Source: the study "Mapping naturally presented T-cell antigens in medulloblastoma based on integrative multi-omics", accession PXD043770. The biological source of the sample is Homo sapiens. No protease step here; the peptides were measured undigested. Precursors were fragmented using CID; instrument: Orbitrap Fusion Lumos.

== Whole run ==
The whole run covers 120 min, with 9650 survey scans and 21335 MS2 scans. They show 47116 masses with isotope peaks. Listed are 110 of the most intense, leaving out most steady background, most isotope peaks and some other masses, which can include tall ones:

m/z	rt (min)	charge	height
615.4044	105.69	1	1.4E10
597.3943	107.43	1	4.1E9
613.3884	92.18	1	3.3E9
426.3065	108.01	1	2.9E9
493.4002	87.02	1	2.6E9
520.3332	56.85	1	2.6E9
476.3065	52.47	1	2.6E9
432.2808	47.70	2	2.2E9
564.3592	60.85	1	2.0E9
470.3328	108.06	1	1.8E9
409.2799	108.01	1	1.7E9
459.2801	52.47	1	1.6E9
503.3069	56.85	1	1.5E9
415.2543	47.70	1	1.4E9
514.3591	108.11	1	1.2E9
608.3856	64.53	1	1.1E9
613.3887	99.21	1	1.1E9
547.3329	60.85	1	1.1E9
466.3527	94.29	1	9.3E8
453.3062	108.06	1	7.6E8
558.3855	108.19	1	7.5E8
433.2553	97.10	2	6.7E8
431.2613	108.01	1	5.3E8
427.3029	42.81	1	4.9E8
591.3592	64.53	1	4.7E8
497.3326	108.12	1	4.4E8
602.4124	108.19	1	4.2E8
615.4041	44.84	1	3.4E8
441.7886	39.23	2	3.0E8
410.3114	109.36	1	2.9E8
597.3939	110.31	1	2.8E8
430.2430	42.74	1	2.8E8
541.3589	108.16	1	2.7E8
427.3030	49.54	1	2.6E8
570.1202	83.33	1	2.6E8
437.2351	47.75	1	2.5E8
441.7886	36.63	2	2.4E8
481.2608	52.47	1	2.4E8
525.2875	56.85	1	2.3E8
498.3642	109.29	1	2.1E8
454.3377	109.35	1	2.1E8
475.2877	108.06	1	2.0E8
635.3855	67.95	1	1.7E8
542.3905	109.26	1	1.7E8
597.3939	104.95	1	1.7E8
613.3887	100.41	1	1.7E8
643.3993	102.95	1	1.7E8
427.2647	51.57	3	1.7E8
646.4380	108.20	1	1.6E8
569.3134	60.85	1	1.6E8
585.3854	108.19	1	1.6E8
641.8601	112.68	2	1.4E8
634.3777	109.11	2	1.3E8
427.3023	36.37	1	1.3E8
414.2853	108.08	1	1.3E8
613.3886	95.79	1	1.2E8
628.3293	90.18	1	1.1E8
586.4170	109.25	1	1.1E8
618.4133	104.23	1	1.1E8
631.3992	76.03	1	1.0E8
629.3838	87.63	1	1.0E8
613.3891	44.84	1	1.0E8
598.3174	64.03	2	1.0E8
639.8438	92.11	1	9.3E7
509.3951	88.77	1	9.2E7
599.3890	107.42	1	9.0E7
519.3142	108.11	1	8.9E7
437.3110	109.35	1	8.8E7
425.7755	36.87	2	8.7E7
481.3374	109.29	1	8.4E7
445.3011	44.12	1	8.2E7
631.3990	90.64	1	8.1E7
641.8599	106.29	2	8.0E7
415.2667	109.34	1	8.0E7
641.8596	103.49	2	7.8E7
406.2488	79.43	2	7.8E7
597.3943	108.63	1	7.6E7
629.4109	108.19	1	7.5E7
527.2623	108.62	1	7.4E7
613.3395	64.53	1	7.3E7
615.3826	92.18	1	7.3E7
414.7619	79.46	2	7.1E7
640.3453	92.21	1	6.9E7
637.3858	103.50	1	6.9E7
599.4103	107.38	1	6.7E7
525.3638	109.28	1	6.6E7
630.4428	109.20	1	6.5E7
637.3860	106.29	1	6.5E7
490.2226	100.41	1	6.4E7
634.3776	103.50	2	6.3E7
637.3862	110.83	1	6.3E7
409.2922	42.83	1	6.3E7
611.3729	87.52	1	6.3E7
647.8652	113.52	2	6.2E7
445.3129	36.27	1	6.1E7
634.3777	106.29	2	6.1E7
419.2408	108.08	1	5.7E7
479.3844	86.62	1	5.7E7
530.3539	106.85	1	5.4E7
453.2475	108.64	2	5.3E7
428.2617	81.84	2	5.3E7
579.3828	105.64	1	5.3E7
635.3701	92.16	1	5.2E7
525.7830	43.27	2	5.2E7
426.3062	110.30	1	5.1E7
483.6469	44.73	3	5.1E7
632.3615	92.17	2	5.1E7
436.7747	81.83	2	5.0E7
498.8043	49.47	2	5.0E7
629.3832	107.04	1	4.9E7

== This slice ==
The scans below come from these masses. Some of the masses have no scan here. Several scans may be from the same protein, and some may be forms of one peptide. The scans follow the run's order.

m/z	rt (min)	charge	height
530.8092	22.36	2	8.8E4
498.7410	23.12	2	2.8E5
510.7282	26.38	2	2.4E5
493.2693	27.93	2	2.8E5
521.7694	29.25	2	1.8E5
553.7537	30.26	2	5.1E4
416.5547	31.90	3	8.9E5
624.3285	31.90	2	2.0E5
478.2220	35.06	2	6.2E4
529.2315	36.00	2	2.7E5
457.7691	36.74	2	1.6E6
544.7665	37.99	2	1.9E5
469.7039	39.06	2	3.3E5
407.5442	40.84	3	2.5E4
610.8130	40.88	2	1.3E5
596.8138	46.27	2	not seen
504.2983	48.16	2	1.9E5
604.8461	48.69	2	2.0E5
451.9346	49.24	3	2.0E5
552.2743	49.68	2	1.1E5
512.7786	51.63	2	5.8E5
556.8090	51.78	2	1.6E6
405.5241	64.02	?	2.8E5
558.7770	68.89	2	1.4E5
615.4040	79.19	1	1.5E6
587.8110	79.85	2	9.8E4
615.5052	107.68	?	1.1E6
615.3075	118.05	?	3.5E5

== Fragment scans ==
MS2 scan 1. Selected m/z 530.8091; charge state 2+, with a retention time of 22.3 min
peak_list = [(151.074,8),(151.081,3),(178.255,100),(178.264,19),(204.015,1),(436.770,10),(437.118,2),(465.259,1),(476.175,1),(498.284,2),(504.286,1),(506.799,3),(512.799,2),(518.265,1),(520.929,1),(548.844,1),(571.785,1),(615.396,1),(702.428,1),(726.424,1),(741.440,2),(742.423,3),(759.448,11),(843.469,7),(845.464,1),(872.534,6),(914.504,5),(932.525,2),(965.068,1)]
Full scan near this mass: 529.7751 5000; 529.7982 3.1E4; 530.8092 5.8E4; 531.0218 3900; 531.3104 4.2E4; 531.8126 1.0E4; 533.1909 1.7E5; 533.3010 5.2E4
Ion assignments: y8²⁺ (436.770); y5 (615.396); y6 (702.428); y7-H2O (741.440); y7-NH3 (742.423); y7 (759.448); b8 (843.469); y8 (872.534); b9 (914.504)
Peptide call: STIGSRLQAK (confidence 99%)
From: Auxilin (DNAJC6, O75061)

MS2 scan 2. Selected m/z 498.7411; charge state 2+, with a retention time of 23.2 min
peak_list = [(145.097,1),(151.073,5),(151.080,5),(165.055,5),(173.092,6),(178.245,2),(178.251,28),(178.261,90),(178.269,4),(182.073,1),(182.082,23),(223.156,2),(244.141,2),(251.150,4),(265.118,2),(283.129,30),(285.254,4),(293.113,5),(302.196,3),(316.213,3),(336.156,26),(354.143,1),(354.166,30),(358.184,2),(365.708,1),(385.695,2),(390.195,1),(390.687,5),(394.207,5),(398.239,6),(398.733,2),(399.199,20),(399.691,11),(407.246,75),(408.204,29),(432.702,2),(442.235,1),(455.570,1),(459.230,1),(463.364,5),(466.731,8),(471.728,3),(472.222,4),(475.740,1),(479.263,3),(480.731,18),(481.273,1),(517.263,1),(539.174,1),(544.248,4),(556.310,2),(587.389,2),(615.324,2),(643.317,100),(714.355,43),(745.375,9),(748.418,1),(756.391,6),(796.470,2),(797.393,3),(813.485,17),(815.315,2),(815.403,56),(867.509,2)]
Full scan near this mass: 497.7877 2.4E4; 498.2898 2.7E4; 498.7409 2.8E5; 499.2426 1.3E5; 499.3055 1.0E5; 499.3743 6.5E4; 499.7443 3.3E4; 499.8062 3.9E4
Ion assignments: internal AT-CO (145.097); internal AT (173.092); y1 (182.082); b2 (244.141); y2-H2O (265.118); y2 (283.129); y3-H2O (336.156); y3 (354.166); b3 (358.184); b8-H2O²⁺ (399.199); b8-NH3²⁺ (399.691); b8²⁺ (408.204); b5 (544.248); a6 (615.324); b6 (643.317); b7 (714.355); b8-H2O (797.393); b8 (815.403)
Peptide call: SRNEGVATY (confidence 99%)
From: Catenin beta-1 (CTNNB1, P35222)

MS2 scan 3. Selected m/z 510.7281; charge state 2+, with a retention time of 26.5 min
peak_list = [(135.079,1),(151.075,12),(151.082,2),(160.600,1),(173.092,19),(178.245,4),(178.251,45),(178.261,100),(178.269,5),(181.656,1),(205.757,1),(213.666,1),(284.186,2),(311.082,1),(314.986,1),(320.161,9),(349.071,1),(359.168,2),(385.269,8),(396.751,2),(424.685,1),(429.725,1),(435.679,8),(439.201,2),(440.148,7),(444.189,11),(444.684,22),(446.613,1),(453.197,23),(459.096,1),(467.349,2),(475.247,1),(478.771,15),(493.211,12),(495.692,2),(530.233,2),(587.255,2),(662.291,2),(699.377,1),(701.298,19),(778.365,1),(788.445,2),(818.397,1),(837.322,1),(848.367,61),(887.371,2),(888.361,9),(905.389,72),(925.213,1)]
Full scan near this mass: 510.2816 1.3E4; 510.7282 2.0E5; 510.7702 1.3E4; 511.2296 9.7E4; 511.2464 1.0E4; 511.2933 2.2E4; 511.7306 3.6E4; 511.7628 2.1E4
Ion assignments: y2 (173.092); y3 (320.161); b3 (359.168); b9²⁺ (424.685); b10-H2O²⁺ (444.189); b10-NH3²⁺ (444.684); b10²⁺ (453.197); b6 (530.233); b7 (587.255); y8 (662.291); b8 (701.298); y9 (818.397); b9 (848.367); b10-H2O (887.371); b10-NH3 (888.361); b10 (905.389)
Peptide call: DSRGGGGNFGP (confidence 99%)
From: Heterogeneous nuclear ribonucleoproteins A2/B1 (HNRNPA2B1, P22626)

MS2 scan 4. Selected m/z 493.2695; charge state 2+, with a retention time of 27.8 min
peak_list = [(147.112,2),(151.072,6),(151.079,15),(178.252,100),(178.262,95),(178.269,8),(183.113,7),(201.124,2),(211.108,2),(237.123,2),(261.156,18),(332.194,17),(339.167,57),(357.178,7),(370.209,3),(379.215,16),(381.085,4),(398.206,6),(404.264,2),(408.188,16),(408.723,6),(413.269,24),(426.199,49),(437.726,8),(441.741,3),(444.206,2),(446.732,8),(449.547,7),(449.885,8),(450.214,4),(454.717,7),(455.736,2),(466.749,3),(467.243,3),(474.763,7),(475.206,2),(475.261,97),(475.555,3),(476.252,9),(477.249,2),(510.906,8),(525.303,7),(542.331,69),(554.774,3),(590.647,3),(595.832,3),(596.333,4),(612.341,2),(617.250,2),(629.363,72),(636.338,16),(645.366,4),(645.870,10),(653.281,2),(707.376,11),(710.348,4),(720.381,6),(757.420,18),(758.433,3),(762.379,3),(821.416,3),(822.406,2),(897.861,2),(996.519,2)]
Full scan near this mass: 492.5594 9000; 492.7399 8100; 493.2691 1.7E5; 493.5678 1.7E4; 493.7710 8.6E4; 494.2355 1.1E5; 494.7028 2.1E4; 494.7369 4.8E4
Ion assignments: a2 (201.124); b2-H2O (211.108); y3 (332.194); b3-H2O (339.167); b3 (357.178); b4-H2O (426.199); b4 (444.206); y5-NH3 (525.303); y5 (542.331); y6-NH3 (612.341); y6 (629.363); b6-H2O (636.338); y7 (757.420)
Peptide call: EVQSPIQVS-[-0.9840] (confidence 99%)
From: MAGE-like protein 2 (MAGEL2, Q9UJ55)

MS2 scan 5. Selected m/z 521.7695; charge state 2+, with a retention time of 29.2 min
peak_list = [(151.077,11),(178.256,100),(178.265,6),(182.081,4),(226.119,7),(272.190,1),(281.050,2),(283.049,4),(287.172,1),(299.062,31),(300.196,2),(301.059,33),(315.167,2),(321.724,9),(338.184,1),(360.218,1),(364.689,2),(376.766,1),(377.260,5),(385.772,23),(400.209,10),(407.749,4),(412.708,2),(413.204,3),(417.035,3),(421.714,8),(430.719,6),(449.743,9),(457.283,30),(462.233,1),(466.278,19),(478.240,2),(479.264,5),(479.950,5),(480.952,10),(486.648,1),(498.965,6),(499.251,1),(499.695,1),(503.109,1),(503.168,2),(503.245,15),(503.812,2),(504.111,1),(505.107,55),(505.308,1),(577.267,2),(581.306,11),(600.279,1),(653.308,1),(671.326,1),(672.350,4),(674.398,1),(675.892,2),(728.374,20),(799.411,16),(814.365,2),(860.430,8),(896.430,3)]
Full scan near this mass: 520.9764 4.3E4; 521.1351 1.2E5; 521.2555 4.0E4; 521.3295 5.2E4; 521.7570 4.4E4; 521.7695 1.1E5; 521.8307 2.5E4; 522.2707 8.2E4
Ion assignments: b3-H2O (226.119); a4 (287.172); b4 (315.167); y5²⁺ (364.689); y6²⁺ (400.209); y7²⁺ (449.743); b5 (462.233); y3 (466.278); b6 (577.267); y4 (581.306); y5 (728.374); y6 (799.411); b8 (896.430)
Peptide call: GSVAFDYRK (confidence 99%)
From: Spectrin beta chain, non-erythrocytic 2 (SPTBN2, O15020)

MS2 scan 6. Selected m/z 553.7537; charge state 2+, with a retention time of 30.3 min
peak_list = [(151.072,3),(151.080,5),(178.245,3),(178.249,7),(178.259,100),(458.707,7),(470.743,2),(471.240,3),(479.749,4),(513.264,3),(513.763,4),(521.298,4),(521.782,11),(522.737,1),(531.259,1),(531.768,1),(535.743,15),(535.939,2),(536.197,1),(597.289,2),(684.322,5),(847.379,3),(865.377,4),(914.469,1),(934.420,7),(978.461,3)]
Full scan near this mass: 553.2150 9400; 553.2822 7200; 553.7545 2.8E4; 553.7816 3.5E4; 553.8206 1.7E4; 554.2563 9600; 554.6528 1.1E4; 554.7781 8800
Ion assignments: y8-H2O²⁺ (458.707); y5 (597.289); y6 (684.322); y7 (847.379); y8 (934.420)
Peptide call: ATSYSSEFSK (confidence 90%)
From: Exocyst complex component 7 (EXOC7, Q9UPT5)

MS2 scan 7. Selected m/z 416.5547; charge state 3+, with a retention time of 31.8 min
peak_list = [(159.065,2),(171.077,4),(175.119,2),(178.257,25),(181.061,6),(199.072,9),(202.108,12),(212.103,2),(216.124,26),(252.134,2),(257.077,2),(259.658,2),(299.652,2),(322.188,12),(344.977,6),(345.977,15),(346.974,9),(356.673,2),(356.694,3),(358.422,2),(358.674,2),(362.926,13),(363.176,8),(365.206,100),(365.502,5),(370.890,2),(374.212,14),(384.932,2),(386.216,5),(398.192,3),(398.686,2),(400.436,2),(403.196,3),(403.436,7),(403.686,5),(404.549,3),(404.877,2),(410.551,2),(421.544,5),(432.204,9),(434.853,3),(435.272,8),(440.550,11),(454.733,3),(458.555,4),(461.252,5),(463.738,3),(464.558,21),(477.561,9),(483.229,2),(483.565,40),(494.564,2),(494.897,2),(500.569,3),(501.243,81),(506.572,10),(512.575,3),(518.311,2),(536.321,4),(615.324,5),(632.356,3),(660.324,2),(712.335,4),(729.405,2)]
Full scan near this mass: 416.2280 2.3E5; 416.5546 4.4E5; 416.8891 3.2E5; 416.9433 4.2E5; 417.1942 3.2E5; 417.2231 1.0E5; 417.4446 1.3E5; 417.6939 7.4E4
Ion assignments: y1 (175.119); internal PN (212.103); y4-H2O²⁺ (259.658); b5²⁺ (299.652); y2 (322.188); b6²⁺ (356.673); y6-H2O²⁺ (365.206); y6²⁺ (374.212); b3 (386.216); b7-H2O²⁺ (398.192); b7-NH3²⁺ (398.686); p-H2O³⁺ (410.551); y3 (435.272); b8-H2O²⁺ (454.733); b8²⁺ (463.738); b4-H2O (483.229); b4 (501.243); y4-H2O (518.311); y4 (536.321); y5-H2O (632.356); b6 (712.335); y6-H2O (729.405)
Peptide call: RTQDPNTIFR (confidence 99%)
From: Ras GTPase-activating protein 3 (RASA3, Q14644)

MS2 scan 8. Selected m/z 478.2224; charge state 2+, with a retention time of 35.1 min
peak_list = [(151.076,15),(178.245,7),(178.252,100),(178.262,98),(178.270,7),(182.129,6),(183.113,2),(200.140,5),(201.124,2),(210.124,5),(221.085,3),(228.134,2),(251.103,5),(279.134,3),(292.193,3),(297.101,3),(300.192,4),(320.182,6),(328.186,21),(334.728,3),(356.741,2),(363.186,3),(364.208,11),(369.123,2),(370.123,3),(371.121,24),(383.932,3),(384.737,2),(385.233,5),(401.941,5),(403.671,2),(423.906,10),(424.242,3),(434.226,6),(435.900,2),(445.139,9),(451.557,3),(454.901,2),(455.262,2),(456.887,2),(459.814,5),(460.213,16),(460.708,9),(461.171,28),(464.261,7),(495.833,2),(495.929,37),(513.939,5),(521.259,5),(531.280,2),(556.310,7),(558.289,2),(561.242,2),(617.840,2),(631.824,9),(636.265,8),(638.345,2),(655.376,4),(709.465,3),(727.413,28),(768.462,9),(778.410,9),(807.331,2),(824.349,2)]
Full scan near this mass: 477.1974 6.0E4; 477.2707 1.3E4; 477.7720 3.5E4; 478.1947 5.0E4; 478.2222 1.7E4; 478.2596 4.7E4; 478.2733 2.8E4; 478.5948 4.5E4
Ion assignments: b2 (251.103); y3 (320.182); y4 (434.226); y5 (521.259); b6 (636.265); b8 (824.349)
Peptide call: YSPSSNSTL (confidence 90%)
From: Solute carrier organic anion transporter family member 1C1 (SLCO1C1, Q9NYB5)

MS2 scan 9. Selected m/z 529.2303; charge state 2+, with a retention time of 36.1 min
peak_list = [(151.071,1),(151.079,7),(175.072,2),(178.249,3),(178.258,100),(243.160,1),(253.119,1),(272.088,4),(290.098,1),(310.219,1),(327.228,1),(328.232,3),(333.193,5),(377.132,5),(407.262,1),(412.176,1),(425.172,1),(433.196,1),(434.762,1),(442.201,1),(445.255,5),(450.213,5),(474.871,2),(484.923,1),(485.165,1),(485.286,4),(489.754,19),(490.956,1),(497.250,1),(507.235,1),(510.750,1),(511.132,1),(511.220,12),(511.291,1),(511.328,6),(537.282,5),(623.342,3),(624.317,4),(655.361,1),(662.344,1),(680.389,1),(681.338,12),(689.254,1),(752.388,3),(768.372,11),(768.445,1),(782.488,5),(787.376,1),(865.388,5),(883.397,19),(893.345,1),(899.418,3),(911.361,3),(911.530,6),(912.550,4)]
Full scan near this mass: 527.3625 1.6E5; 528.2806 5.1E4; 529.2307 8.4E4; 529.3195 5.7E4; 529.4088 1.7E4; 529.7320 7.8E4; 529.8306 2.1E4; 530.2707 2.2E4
Ion assignments: b2 (175.072); b3-H2O (272.088); b3 (290.098); y2 (333.193); b4 (377.132); y8-H2O²⁺ (433.196); y8²⁺ (442.201); y4 (537.282); y5 (624.317); y6 (681.338); y7 (768.372); y8-H2O (865.388); y8 (883.397); b9-H2O (893.345); b9 (911.361)
Peptide call: SSDSGSGFWK (confidence 99%)
From: Interferon alpha-inducible protein 6 (IFI6, P09912)

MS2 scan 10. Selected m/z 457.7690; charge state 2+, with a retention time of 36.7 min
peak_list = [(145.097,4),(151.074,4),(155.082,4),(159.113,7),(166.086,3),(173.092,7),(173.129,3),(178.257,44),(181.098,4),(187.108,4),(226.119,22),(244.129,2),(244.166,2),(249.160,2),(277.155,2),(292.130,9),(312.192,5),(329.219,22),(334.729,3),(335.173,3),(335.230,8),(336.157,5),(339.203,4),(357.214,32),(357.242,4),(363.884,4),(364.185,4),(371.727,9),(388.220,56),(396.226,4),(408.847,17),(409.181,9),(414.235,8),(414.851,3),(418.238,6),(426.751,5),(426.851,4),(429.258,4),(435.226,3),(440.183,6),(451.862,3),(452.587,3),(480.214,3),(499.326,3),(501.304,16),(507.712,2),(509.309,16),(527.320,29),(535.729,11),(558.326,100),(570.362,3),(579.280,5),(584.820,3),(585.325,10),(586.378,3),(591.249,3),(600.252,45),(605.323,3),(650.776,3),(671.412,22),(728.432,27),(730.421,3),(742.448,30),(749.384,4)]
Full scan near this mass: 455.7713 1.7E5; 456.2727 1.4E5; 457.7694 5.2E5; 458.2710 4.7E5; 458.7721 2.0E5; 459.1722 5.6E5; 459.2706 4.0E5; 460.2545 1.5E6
Ion assignments: a2 (145.097); b2-H2O (155.082); b2 (173.092); y2-NH3 (187.108); b3-H2O (226.119); b3 (244.129); a4 (329.219); b4-H2O (339.203); b4 (357.214); y8²⁺ (371.727); y4 (388.220); b5-H2O (396.226); b5 (414.235); a6 (499.326); y5 (501.304); b6-H2O (509.309); b6 (527.320); y6 (558.326); y7 (671.412); y8 (742.448)
Peptide call: ATALGIPSGK (confidence 99%)
From: Kazrin (KAZN, Q674X7)

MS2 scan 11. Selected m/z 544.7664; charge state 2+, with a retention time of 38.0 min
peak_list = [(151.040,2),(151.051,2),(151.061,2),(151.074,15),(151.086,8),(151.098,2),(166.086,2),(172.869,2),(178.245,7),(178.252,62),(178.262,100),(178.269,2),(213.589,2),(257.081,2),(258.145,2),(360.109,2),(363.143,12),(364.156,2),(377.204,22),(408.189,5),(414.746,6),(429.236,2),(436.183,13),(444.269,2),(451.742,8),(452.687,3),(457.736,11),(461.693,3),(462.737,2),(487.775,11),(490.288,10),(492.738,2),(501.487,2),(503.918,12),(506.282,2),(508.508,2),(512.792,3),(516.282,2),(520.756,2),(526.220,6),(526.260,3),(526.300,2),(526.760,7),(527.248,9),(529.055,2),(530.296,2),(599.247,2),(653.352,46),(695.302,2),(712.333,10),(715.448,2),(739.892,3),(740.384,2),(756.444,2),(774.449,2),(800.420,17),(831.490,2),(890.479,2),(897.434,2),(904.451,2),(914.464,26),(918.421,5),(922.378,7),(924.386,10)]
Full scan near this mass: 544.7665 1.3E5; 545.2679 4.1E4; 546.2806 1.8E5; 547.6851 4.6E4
Ion assignments: y2-H2O (258.145); y3 (377.204); a4 (408.189); b4 (436.183); y7²⁺ (457.736); y4 (490.288); y8-NH3²⁺ (492.738); b5 (599.247); y5 (653.352); b6-NH3 (695.302); b6 (712.333); y6 (800.420); y7-NH3 (897.434); y7 (914.464)
Peptide call: SSNFYITEK (confidence 99%)
From: Engulfment and cell motility protein 1 (ELMO1, Q92556)

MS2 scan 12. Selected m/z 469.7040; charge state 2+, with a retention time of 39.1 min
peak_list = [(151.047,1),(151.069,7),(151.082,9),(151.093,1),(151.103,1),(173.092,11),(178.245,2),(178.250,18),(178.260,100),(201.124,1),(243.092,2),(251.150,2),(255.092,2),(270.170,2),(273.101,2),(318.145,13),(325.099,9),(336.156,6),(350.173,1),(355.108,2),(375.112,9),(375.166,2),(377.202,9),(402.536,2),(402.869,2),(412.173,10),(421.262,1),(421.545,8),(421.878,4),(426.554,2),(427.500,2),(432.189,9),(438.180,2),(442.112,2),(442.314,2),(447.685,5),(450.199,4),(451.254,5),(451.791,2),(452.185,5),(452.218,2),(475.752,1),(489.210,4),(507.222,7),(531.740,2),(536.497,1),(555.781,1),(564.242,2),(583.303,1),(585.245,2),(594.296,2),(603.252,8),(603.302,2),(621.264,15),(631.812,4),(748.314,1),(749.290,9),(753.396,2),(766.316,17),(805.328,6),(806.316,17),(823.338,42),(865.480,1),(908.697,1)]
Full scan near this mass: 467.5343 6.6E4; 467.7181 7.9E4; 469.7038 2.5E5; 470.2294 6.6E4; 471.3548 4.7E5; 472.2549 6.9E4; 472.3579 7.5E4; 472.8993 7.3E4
Ion assignments: y2 (173.092); b3 (318.145); y3 (336.156); b4 (375.166); b5 (432.189); y4 (450.199); b6 (489.210); y5 (507.222); y6 (564.242); b7-H2O (585.245); b7 (603.252); y7 (621.264); b8-NH3 (749.290); b8 (766.316); b9-H2O (805.328); b9-NH3 (806.316); b9 (823.338)
Peptide call: GPYGGGNYGP (confidence 99%)
From: Heterogeneous nuclear ribonucleoproteins A2/B1 (HNRNPA2B1, P22626)

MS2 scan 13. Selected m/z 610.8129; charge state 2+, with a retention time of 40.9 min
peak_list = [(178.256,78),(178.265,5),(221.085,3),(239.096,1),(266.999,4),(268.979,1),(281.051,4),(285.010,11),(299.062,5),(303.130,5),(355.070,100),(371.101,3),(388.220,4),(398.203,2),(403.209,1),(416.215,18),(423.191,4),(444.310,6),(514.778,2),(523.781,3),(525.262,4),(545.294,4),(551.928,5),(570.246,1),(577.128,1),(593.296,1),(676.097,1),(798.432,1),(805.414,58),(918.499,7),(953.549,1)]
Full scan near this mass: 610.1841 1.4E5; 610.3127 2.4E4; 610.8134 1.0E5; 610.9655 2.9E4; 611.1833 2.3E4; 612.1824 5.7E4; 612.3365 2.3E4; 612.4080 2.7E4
Ion assignments: b3 (303.130); a4 (388.220); b4-H2O (398.203); y7²⁺ (403.209); b4 (416.215); y3 (423.191); y9-H2O²⁺ (514.778); y9²⁺ (523.781); y5-CH4SO (545.294); b8 (798.432); y7 (805.414); y8 (918.499)
Peptide call: SSQLPVSVM[+15.9949]EK (confidence 90%)
From: Solute carrier organic anion transporter family member 1C1 (SLCO1C1, Q9NYB5)

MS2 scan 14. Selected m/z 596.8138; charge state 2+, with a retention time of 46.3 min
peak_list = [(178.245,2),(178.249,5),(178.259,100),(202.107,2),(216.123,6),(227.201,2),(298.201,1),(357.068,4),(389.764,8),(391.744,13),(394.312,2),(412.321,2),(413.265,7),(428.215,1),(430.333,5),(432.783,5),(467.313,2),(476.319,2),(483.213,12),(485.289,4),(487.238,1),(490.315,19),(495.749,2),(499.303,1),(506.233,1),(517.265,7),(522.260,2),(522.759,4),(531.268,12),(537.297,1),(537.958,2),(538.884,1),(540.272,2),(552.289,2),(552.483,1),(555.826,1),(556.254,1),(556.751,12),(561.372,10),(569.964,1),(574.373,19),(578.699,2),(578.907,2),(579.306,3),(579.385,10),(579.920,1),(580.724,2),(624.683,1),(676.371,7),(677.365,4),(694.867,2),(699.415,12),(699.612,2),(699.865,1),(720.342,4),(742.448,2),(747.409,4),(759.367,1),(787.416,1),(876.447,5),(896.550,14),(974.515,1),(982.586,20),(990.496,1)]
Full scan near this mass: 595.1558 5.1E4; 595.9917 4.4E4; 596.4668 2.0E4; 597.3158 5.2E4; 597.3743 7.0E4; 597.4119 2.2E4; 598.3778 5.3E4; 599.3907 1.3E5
Ion assignments: y4-H2O (428.215); b9-NH3²⁺ (487.238); b9²⁺ (495.749); y5 (517.265); b10-H2O²⁺ (522.260); b10-NH3²⁺ (522.759); b10²⁺ (531.268); b6 (676.371); b7 (747.409); b8 (876.447); y9 (974.515); b9 (990.496)
Peptide call: FASKEIAENAL (confidence 90%)
From: Heterogeneous nuclear ribonucleoprotein H3 (HNRNPH3, P31942)

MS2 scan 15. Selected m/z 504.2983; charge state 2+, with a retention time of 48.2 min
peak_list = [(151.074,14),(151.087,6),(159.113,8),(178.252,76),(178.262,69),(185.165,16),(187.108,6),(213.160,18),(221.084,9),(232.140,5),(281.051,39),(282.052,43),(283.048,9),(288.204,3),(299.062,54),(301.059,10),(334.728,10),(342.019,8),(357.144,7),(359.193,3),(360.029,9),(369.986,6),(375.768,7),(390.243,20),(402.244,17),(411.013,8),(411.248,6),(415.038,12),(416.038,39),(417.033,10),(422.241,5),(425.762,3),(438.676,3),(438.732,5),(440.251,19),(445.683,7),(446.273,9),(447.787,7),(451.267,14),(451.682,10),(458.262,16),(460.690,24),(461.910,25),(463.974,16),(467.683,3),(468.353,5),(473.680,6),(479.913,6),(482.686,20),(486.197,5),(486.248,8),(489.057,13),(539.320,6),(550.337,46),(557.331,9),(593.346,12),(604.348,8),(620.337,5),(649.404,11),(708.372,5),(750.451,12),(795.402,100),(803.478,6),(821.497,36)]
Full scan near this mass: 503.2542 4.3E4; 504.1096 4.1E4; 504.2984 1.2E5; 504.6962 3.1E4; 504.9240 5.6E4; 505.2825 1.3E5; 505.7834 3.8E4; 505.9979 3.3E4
Ion assignments: a2 (159.113); b2 (187.108); y2 (288.204); b4 (359.193); y7-H2O²⁺ (402.244); y7²⁺ (411.248); b5-H2O (440.251); y3 (451.267); b5 (458.262); b6-H2O (539.320); y4 (550.337); b6 (557.331); y5 (649.404); y6 (750.451); y7-H2O (803.478); y7 (821.497)
Peptide call: SVATVVYLR (confidence 99%)
From: Replication protein A 70 kDa DNA-binding subunit (RPA1, P27694)

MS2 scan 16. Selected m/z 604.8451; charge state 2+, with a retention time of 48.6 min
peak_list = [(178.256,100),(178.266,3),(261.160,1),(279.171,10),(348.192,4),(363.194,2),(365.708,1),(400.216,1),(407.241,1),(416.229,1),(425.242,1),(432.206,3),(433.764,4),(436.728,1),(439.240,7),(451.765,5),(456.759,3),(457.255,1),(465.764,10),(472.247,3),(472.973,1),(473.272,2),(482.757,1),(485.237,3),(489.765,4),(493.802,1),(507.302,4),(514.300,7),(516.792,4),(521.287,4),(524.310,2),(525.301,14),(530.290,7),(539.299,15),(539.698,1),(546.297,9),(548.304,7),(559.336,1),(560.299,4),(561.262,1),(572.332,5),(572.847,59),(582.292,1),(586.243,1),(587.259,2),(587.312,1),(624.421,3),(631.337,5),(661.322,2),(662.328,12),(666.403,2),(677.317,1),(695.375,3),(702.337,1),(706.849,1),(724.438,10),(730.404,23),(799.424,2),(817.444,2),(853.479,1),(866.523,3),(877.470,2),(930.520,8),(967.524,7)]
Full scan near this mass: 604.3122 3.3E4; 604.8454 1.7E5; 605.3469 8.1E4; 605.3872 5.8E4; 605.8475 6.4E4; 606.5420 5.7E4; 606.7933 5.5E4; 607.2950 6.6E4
Ion assignments: y2-H2O (261.160); y2 (279.171); internal SLF (348.192); b6²⁺ (365.708); b7-H2O²⁺ (400.216); b3 (432.206); b8-H2O²⁺ (456.759); b8-NH3²⁺ (457.255); b8²⁺ (465.764); b9-H2O²⁺ (530.290); b9²⁺ (539.299); b4 (560.299); p-CH4SO²⁺ (572.847); b5 (631.337); b6-CH4SO (666.403); b6 (730.404); b7-H2O (799.424); b7 (817.444); b8-CH4SO (866.523); b8 (930.520)
Peptide call: M[+15.9949]RQKAVSLFL (confidence 99%)
From: Interferon alpha-inducible protein 6 (IFI6, P09912)
Apparently also in the isolation window: LQNEPLPERL, 2+, precursor 604.83. Ions: b4 (485.237); y4 (514.300); b5 (582.292); b6 (695.375); y6 (724.438); y7 (853.479); y8 (967.524)

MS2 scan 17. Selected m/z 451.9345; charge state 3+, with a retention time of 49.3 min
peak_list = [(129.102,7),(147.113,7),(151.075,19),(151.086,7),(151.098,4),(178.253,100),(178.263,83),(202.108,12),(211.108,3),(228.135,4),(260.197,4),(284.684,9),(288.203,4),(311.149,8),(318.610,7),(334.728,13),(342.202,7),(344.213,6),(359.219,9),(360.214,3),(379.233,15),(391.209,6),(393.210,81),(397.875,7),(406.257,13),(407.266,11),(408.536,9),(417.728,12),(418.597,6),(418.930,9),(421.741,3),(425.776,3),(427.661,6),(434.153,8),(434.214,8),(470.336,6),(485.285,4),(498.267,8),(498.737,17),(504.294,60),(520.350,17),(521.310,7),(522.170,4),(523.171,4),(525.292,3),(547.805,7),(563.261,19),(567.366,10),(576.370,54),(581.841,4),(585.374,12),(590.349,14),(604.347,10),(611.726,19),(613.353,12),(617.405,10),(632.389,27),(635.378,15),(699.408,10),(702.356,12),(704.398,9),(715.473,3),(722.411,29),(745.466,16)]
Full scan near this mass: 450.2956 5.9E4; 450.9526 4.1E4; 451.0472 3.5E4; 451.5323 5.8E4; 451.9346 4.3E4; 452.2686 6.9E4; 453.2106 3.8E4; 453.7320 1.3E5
Ion assignments: y1-H2O (129.102); y1 (147.113); y2 (260.197); b6²⁺ (360.214); b3 (391.209); y3 (407.266); b7²⁺ (417.728); b4 (504.294); y4 (520.350); b9²⁺ (547.805); b10²⁺ (604.347); b5 (632.389); y5 (635.378); y6-H2O (704.398); y6 (722.411)
Peptide call: SRFLKSDLFLK (confidence 99%)
From: Regulator of G-protein signaling 10 (RGS10, O43665)

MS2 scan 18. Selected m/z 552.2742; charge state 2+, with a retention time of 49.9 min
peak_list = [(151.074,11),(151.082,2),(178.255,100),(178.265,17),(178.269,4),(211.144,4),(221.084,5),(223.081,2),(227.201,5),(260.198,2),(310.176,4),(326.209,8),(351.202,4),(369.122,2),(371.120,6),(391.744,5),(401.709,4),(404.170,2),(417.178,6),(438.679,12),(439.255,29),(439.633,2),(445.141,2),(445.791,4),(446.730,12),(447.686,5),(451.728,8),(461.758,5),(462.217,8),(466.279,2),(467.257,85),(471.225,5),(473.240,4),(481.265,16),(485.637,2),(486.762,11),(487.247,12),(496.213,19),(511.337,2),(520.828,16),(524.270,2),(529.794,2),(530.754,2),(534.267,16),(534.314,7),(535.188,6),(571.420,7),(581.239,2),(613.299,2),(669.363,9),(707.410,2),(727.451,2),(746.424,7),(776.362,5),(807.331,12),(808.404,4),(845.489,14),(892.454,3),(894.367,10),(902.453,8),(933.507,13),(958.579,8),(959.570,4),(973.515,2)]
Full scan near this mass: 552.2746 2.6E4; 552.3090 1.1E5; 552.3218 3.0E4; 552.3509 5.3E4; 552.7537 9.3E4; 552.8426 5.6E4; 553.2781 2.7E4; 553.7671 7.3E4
Ion assignments: y2 (310.176); b4-H2O (417.178); y3 (473.240); b6-H2O (613.299); y5 (669.363); b7-H2O (776.362)
Peptide call: EAFSPVYKY (confidence 50%); alternatively something unlisted (confidence 50%)
From: General transcription and DNA repair factor IIH helicase/translocase subunit XPB (ERCC3, P19447), if the peptide is right

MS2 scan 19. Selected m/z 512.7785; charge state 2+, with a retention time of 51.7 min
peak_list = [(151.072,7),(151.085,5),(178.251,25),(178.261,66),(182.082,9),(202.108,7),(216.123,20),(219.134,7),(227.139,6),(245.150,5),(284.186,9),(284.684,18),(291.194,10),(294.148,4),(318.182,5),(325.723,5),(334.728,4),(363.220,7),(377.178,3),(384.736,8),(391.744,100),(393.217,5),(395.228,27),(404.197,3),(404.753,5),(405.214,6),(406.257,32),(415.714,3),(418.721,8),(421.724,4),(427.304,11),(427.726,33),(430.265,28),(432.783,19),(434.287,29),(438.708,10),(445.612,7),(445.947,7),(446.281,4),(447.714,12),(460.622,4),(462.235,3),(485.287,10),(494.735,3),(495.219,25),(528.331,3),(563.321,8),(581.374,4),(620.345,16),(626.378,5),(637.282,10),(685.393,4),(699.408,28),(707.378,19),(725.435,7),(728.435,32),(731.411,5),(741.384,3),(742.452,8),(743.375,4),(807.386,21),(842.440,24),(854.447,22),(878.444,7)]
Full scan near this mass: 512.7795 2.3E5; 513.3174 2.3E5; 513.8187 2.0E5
Ion assignments: y2 (294.148); b3 (318.182); y3 (393.217); b4 (405.214); y8-H2O²⁺ (418.721); y8²⁺ (427.726); b5 (462.235); y5 (563.321); y6 (620.345); y7 (707.378); b8 (731.411); y8 (854.447); b9 (878.444)
Peptide call: GIFSGGIVM[+15.9949]K (confidence 99%)
From: Solute carrier organic anion transporter family member 1C1 (SLCO1C1, Q9NYB5)

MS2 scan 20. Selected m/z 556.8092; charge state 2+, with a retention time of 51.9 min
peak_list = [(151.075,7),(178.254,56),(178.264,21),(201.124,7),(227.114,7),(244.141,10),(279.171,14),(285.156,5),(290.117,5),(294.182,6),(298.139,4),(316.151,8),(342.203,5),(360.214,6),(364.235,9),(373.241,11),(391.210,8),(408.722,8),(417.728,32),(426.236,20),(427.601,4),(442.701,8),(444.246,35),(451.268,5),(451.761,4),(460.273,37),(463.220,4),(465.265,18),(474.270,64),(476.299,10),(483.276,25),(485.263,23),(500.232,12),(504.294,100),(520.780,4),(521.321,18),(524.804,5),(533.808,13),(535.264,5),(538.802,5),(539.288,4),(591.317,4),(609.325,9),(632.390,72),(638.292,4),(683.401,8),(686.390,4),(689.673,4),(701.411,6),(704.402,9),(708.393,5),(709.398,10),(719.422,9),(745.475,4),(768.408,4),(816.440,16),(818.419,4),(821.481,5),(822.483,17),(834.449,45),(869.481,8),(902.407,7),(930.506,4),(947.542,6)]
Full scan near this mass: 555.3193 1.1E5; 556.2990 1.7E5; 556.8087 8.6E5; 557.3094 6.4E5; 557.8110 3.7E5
Compared with scan 17, this peptide measures about 241.18 Da lighter. Shared peaks include scan 17's b3, b4, b5, b6²⁺ and b7²⁺. Moved by the same mass: that scan's y4 to 279.171 (y2 here).
Ion assignments: b2-NH3 (227.114); b2 (244.141); y2 (279.171); internal SDL-H2O (298.139); internal SDL (316.151); b6²⁺ (360.214); b3 (391.210); b7-H2O²⁺ (408.722); b7²⁺ (417.728); y7-H2O²⁺ (426.236); internal LKSD (444.246); y4-H2O (463.220); b8-H2O²⁺ (465.265); b8²⁺ (474.270); a4 (476.299); b4 (504.294); y5-H2O (591.317); y5 (609.325); b5 (632.390); b6-H2O (701.411); y6-H2O (704.402); b6 (719.422); b7-H2O (816.440); b7 (834.449); y7 (869.481); b8-NH3 (930.506); b8 (947.542)
Peptide call: SRFLKSDLF (confidence 99%)
From: Regulator of G-protein signaling 10 (RGS10, O43665)

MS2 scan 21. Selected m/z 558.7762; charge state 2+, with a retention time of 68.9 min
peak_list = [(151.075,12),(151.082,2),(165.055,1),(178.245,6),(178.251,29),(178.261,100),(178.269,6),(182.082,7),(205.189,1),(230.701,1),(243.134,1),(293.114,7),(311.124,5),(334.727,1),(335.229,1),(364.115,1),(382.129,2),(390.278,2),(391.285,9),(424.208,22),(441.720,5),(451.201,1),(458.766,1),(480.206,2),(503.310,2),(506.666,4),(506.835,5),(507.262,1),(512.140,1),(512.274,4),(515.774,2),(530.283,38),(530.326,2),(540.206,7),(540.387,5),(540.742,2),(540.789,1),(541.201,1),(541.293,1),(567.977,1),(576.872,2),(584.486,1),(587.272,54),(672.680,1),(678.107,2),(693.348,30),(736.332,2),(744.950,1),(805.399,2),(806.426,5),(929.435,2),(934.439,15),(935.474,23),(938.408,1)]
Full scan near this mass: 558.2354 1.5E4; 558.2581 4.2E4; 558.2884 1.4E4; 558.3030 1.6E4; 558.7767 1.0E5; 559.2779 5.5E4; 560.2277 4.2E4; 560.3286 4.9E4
Ion assignments: y1 (182.082); internal LE (243.134); y2-H2O (293.114); y2 (311.124); y3 (424.208); b5-H2O (512.274); b5 (530.283); y4 (587.272); b6 (693.348); b7 (806.426); b8 (935.474)
Peptide call: LTSDIYLEY (confidence 99%)
From: Axin-2 (AXIN2, Q9Y2T1)

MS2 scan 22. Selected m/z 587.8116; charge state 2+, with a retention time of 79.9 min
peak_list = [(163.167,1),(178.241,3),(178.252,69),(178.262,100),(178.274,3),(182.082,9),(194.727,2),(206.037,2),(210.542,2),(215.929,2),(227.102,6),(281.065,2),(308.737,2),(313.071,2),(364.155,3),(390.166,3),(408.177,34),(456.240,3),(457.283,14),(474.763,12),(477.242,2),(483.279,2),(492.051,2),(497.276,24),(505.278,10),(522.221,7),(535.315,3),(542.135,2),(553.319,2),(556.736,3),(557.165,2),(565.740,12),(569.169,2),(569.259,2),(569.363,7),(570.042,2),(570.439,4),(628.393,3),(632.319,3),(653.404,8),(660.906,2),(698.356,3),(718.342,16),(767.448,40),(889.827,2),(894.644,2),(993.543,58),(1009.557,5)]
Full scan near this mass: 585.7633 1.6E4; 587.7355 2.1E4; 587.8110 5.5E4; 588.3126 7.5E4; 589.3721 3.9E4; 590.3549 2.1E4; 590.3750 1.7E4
Ion assignments: y1 (182.082); y3-H2O (390.166); y3 (408.177); b4 (457.283); y4 (522.221); b6 (653.404); y6 (718.342); b7 (767.448); b9 (993.543)
Peptide call: VPFLPVNPEY (confidence 90%)
From: ARF GTPase-activating protein GIT1 (GIT1, Q9Y2X7) (or a close relative)

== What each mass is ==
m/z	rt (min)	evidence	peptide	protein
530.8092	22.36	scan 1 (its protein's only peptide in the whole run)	STIGSRLQAK	DNAJC6 (rests on one peptide)
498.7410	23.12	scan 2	SRNEGVATY	CTNNB1
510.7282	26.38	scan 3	DSRGGGGNFGP	HNRNPA2B1
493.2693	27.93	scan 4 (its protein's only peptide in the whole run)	EVQSPIQVS-[-0.9840]	MAGEL2 (rests on one peptide)
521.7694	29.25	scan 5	GSVAFDYRK	SPTBN2
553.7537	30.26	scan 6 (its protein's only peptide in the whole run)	ATSYSSEFSK	EXOC7 (rests on one peptide)
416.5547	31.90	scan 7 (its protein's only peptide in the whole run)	RTQDPNTIFR	RASA3 (rests on one peptide)
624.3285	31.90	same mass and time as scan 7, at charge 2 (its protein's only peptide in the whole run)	RTQDPNTIFR	RASA3 (rests on one peptide)
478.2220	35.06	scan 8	YSPSSNSTL	SLCO1C1
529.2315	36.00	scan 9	SSDSGSGFWK	IFI6
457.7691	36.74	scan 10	ATALGIPSGK	KAZN
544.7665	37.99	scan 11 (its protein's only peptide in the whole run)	SSNFYITEK	ELMO1 (rests on one peptide)
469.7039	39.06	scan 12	GPYGGGNYGP	HNRNPA2B1
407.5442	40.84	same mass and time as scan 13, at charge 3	SSQLPVSVM[+15.9949]EK	SLCO1C1
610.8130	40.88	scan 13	SSQLPVSVM[+15.9949]EK	SLCO1C1
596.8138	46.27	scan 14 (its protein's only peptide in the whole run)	FASKEIAENAL	HNRNPH3 (rests on one peptide)
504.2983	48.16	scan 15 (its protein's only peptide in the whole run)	SVATVVYLR	RPA1 (rests on one peptide)
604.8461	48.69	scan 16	M[+15.9949]RQKAVSLFL	IFI6
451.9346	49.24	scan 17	SRFLKSDLFLK	RGS10
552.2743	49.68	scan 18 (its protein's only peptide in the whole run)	EAFSPVYKY (uncertain)	ERCC3, if the peptide is right (rests on one peptide)
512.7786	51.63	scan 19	GIFSGGIVM[+15.9949]K	SLCO1C1
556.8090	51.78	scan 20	SRFLKSDLF	RGS10
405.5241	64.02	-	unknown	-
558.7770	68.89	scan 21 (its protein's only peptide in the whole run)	LTSDIYLEY	AXIN2 (rests on one peptide)
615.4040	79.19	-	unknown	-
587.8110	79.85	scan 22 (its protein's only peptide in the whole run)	VPFLPVNPEY	GIT1 (or a close relative) (rests on one peptide)
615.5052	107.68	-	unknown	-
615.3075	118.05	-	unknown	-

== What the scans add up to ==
- Scans 3 and 12: 2 peptides of Heterogeneous nuclear ribonucleoproteins A2/B1 (HNRNPA2B1, P22626). These scans cover residues 211-221 and 329-338 of its 353 residues.
- Scans 8, 13 and 19: 3 peptides of Solute carrier organic anion transporter family member 1C1 (SLCO1C1, Q9NYB5). These scans cover residues 141-149, 159-169 and 406-415 of its 712 residues.
- Scans 9 and 16: 2 peptides of Interferon alpha-inducible protein 6 (IFI6, P09912). These scans cover residues 1-10 and 31-40 of its 130 residues.
- Scans 17 and 20: 2 peptides of Regulator of G-protein signaling 10 (RGS10, O43665). These scans cover residues 144-154 of its 181 residues.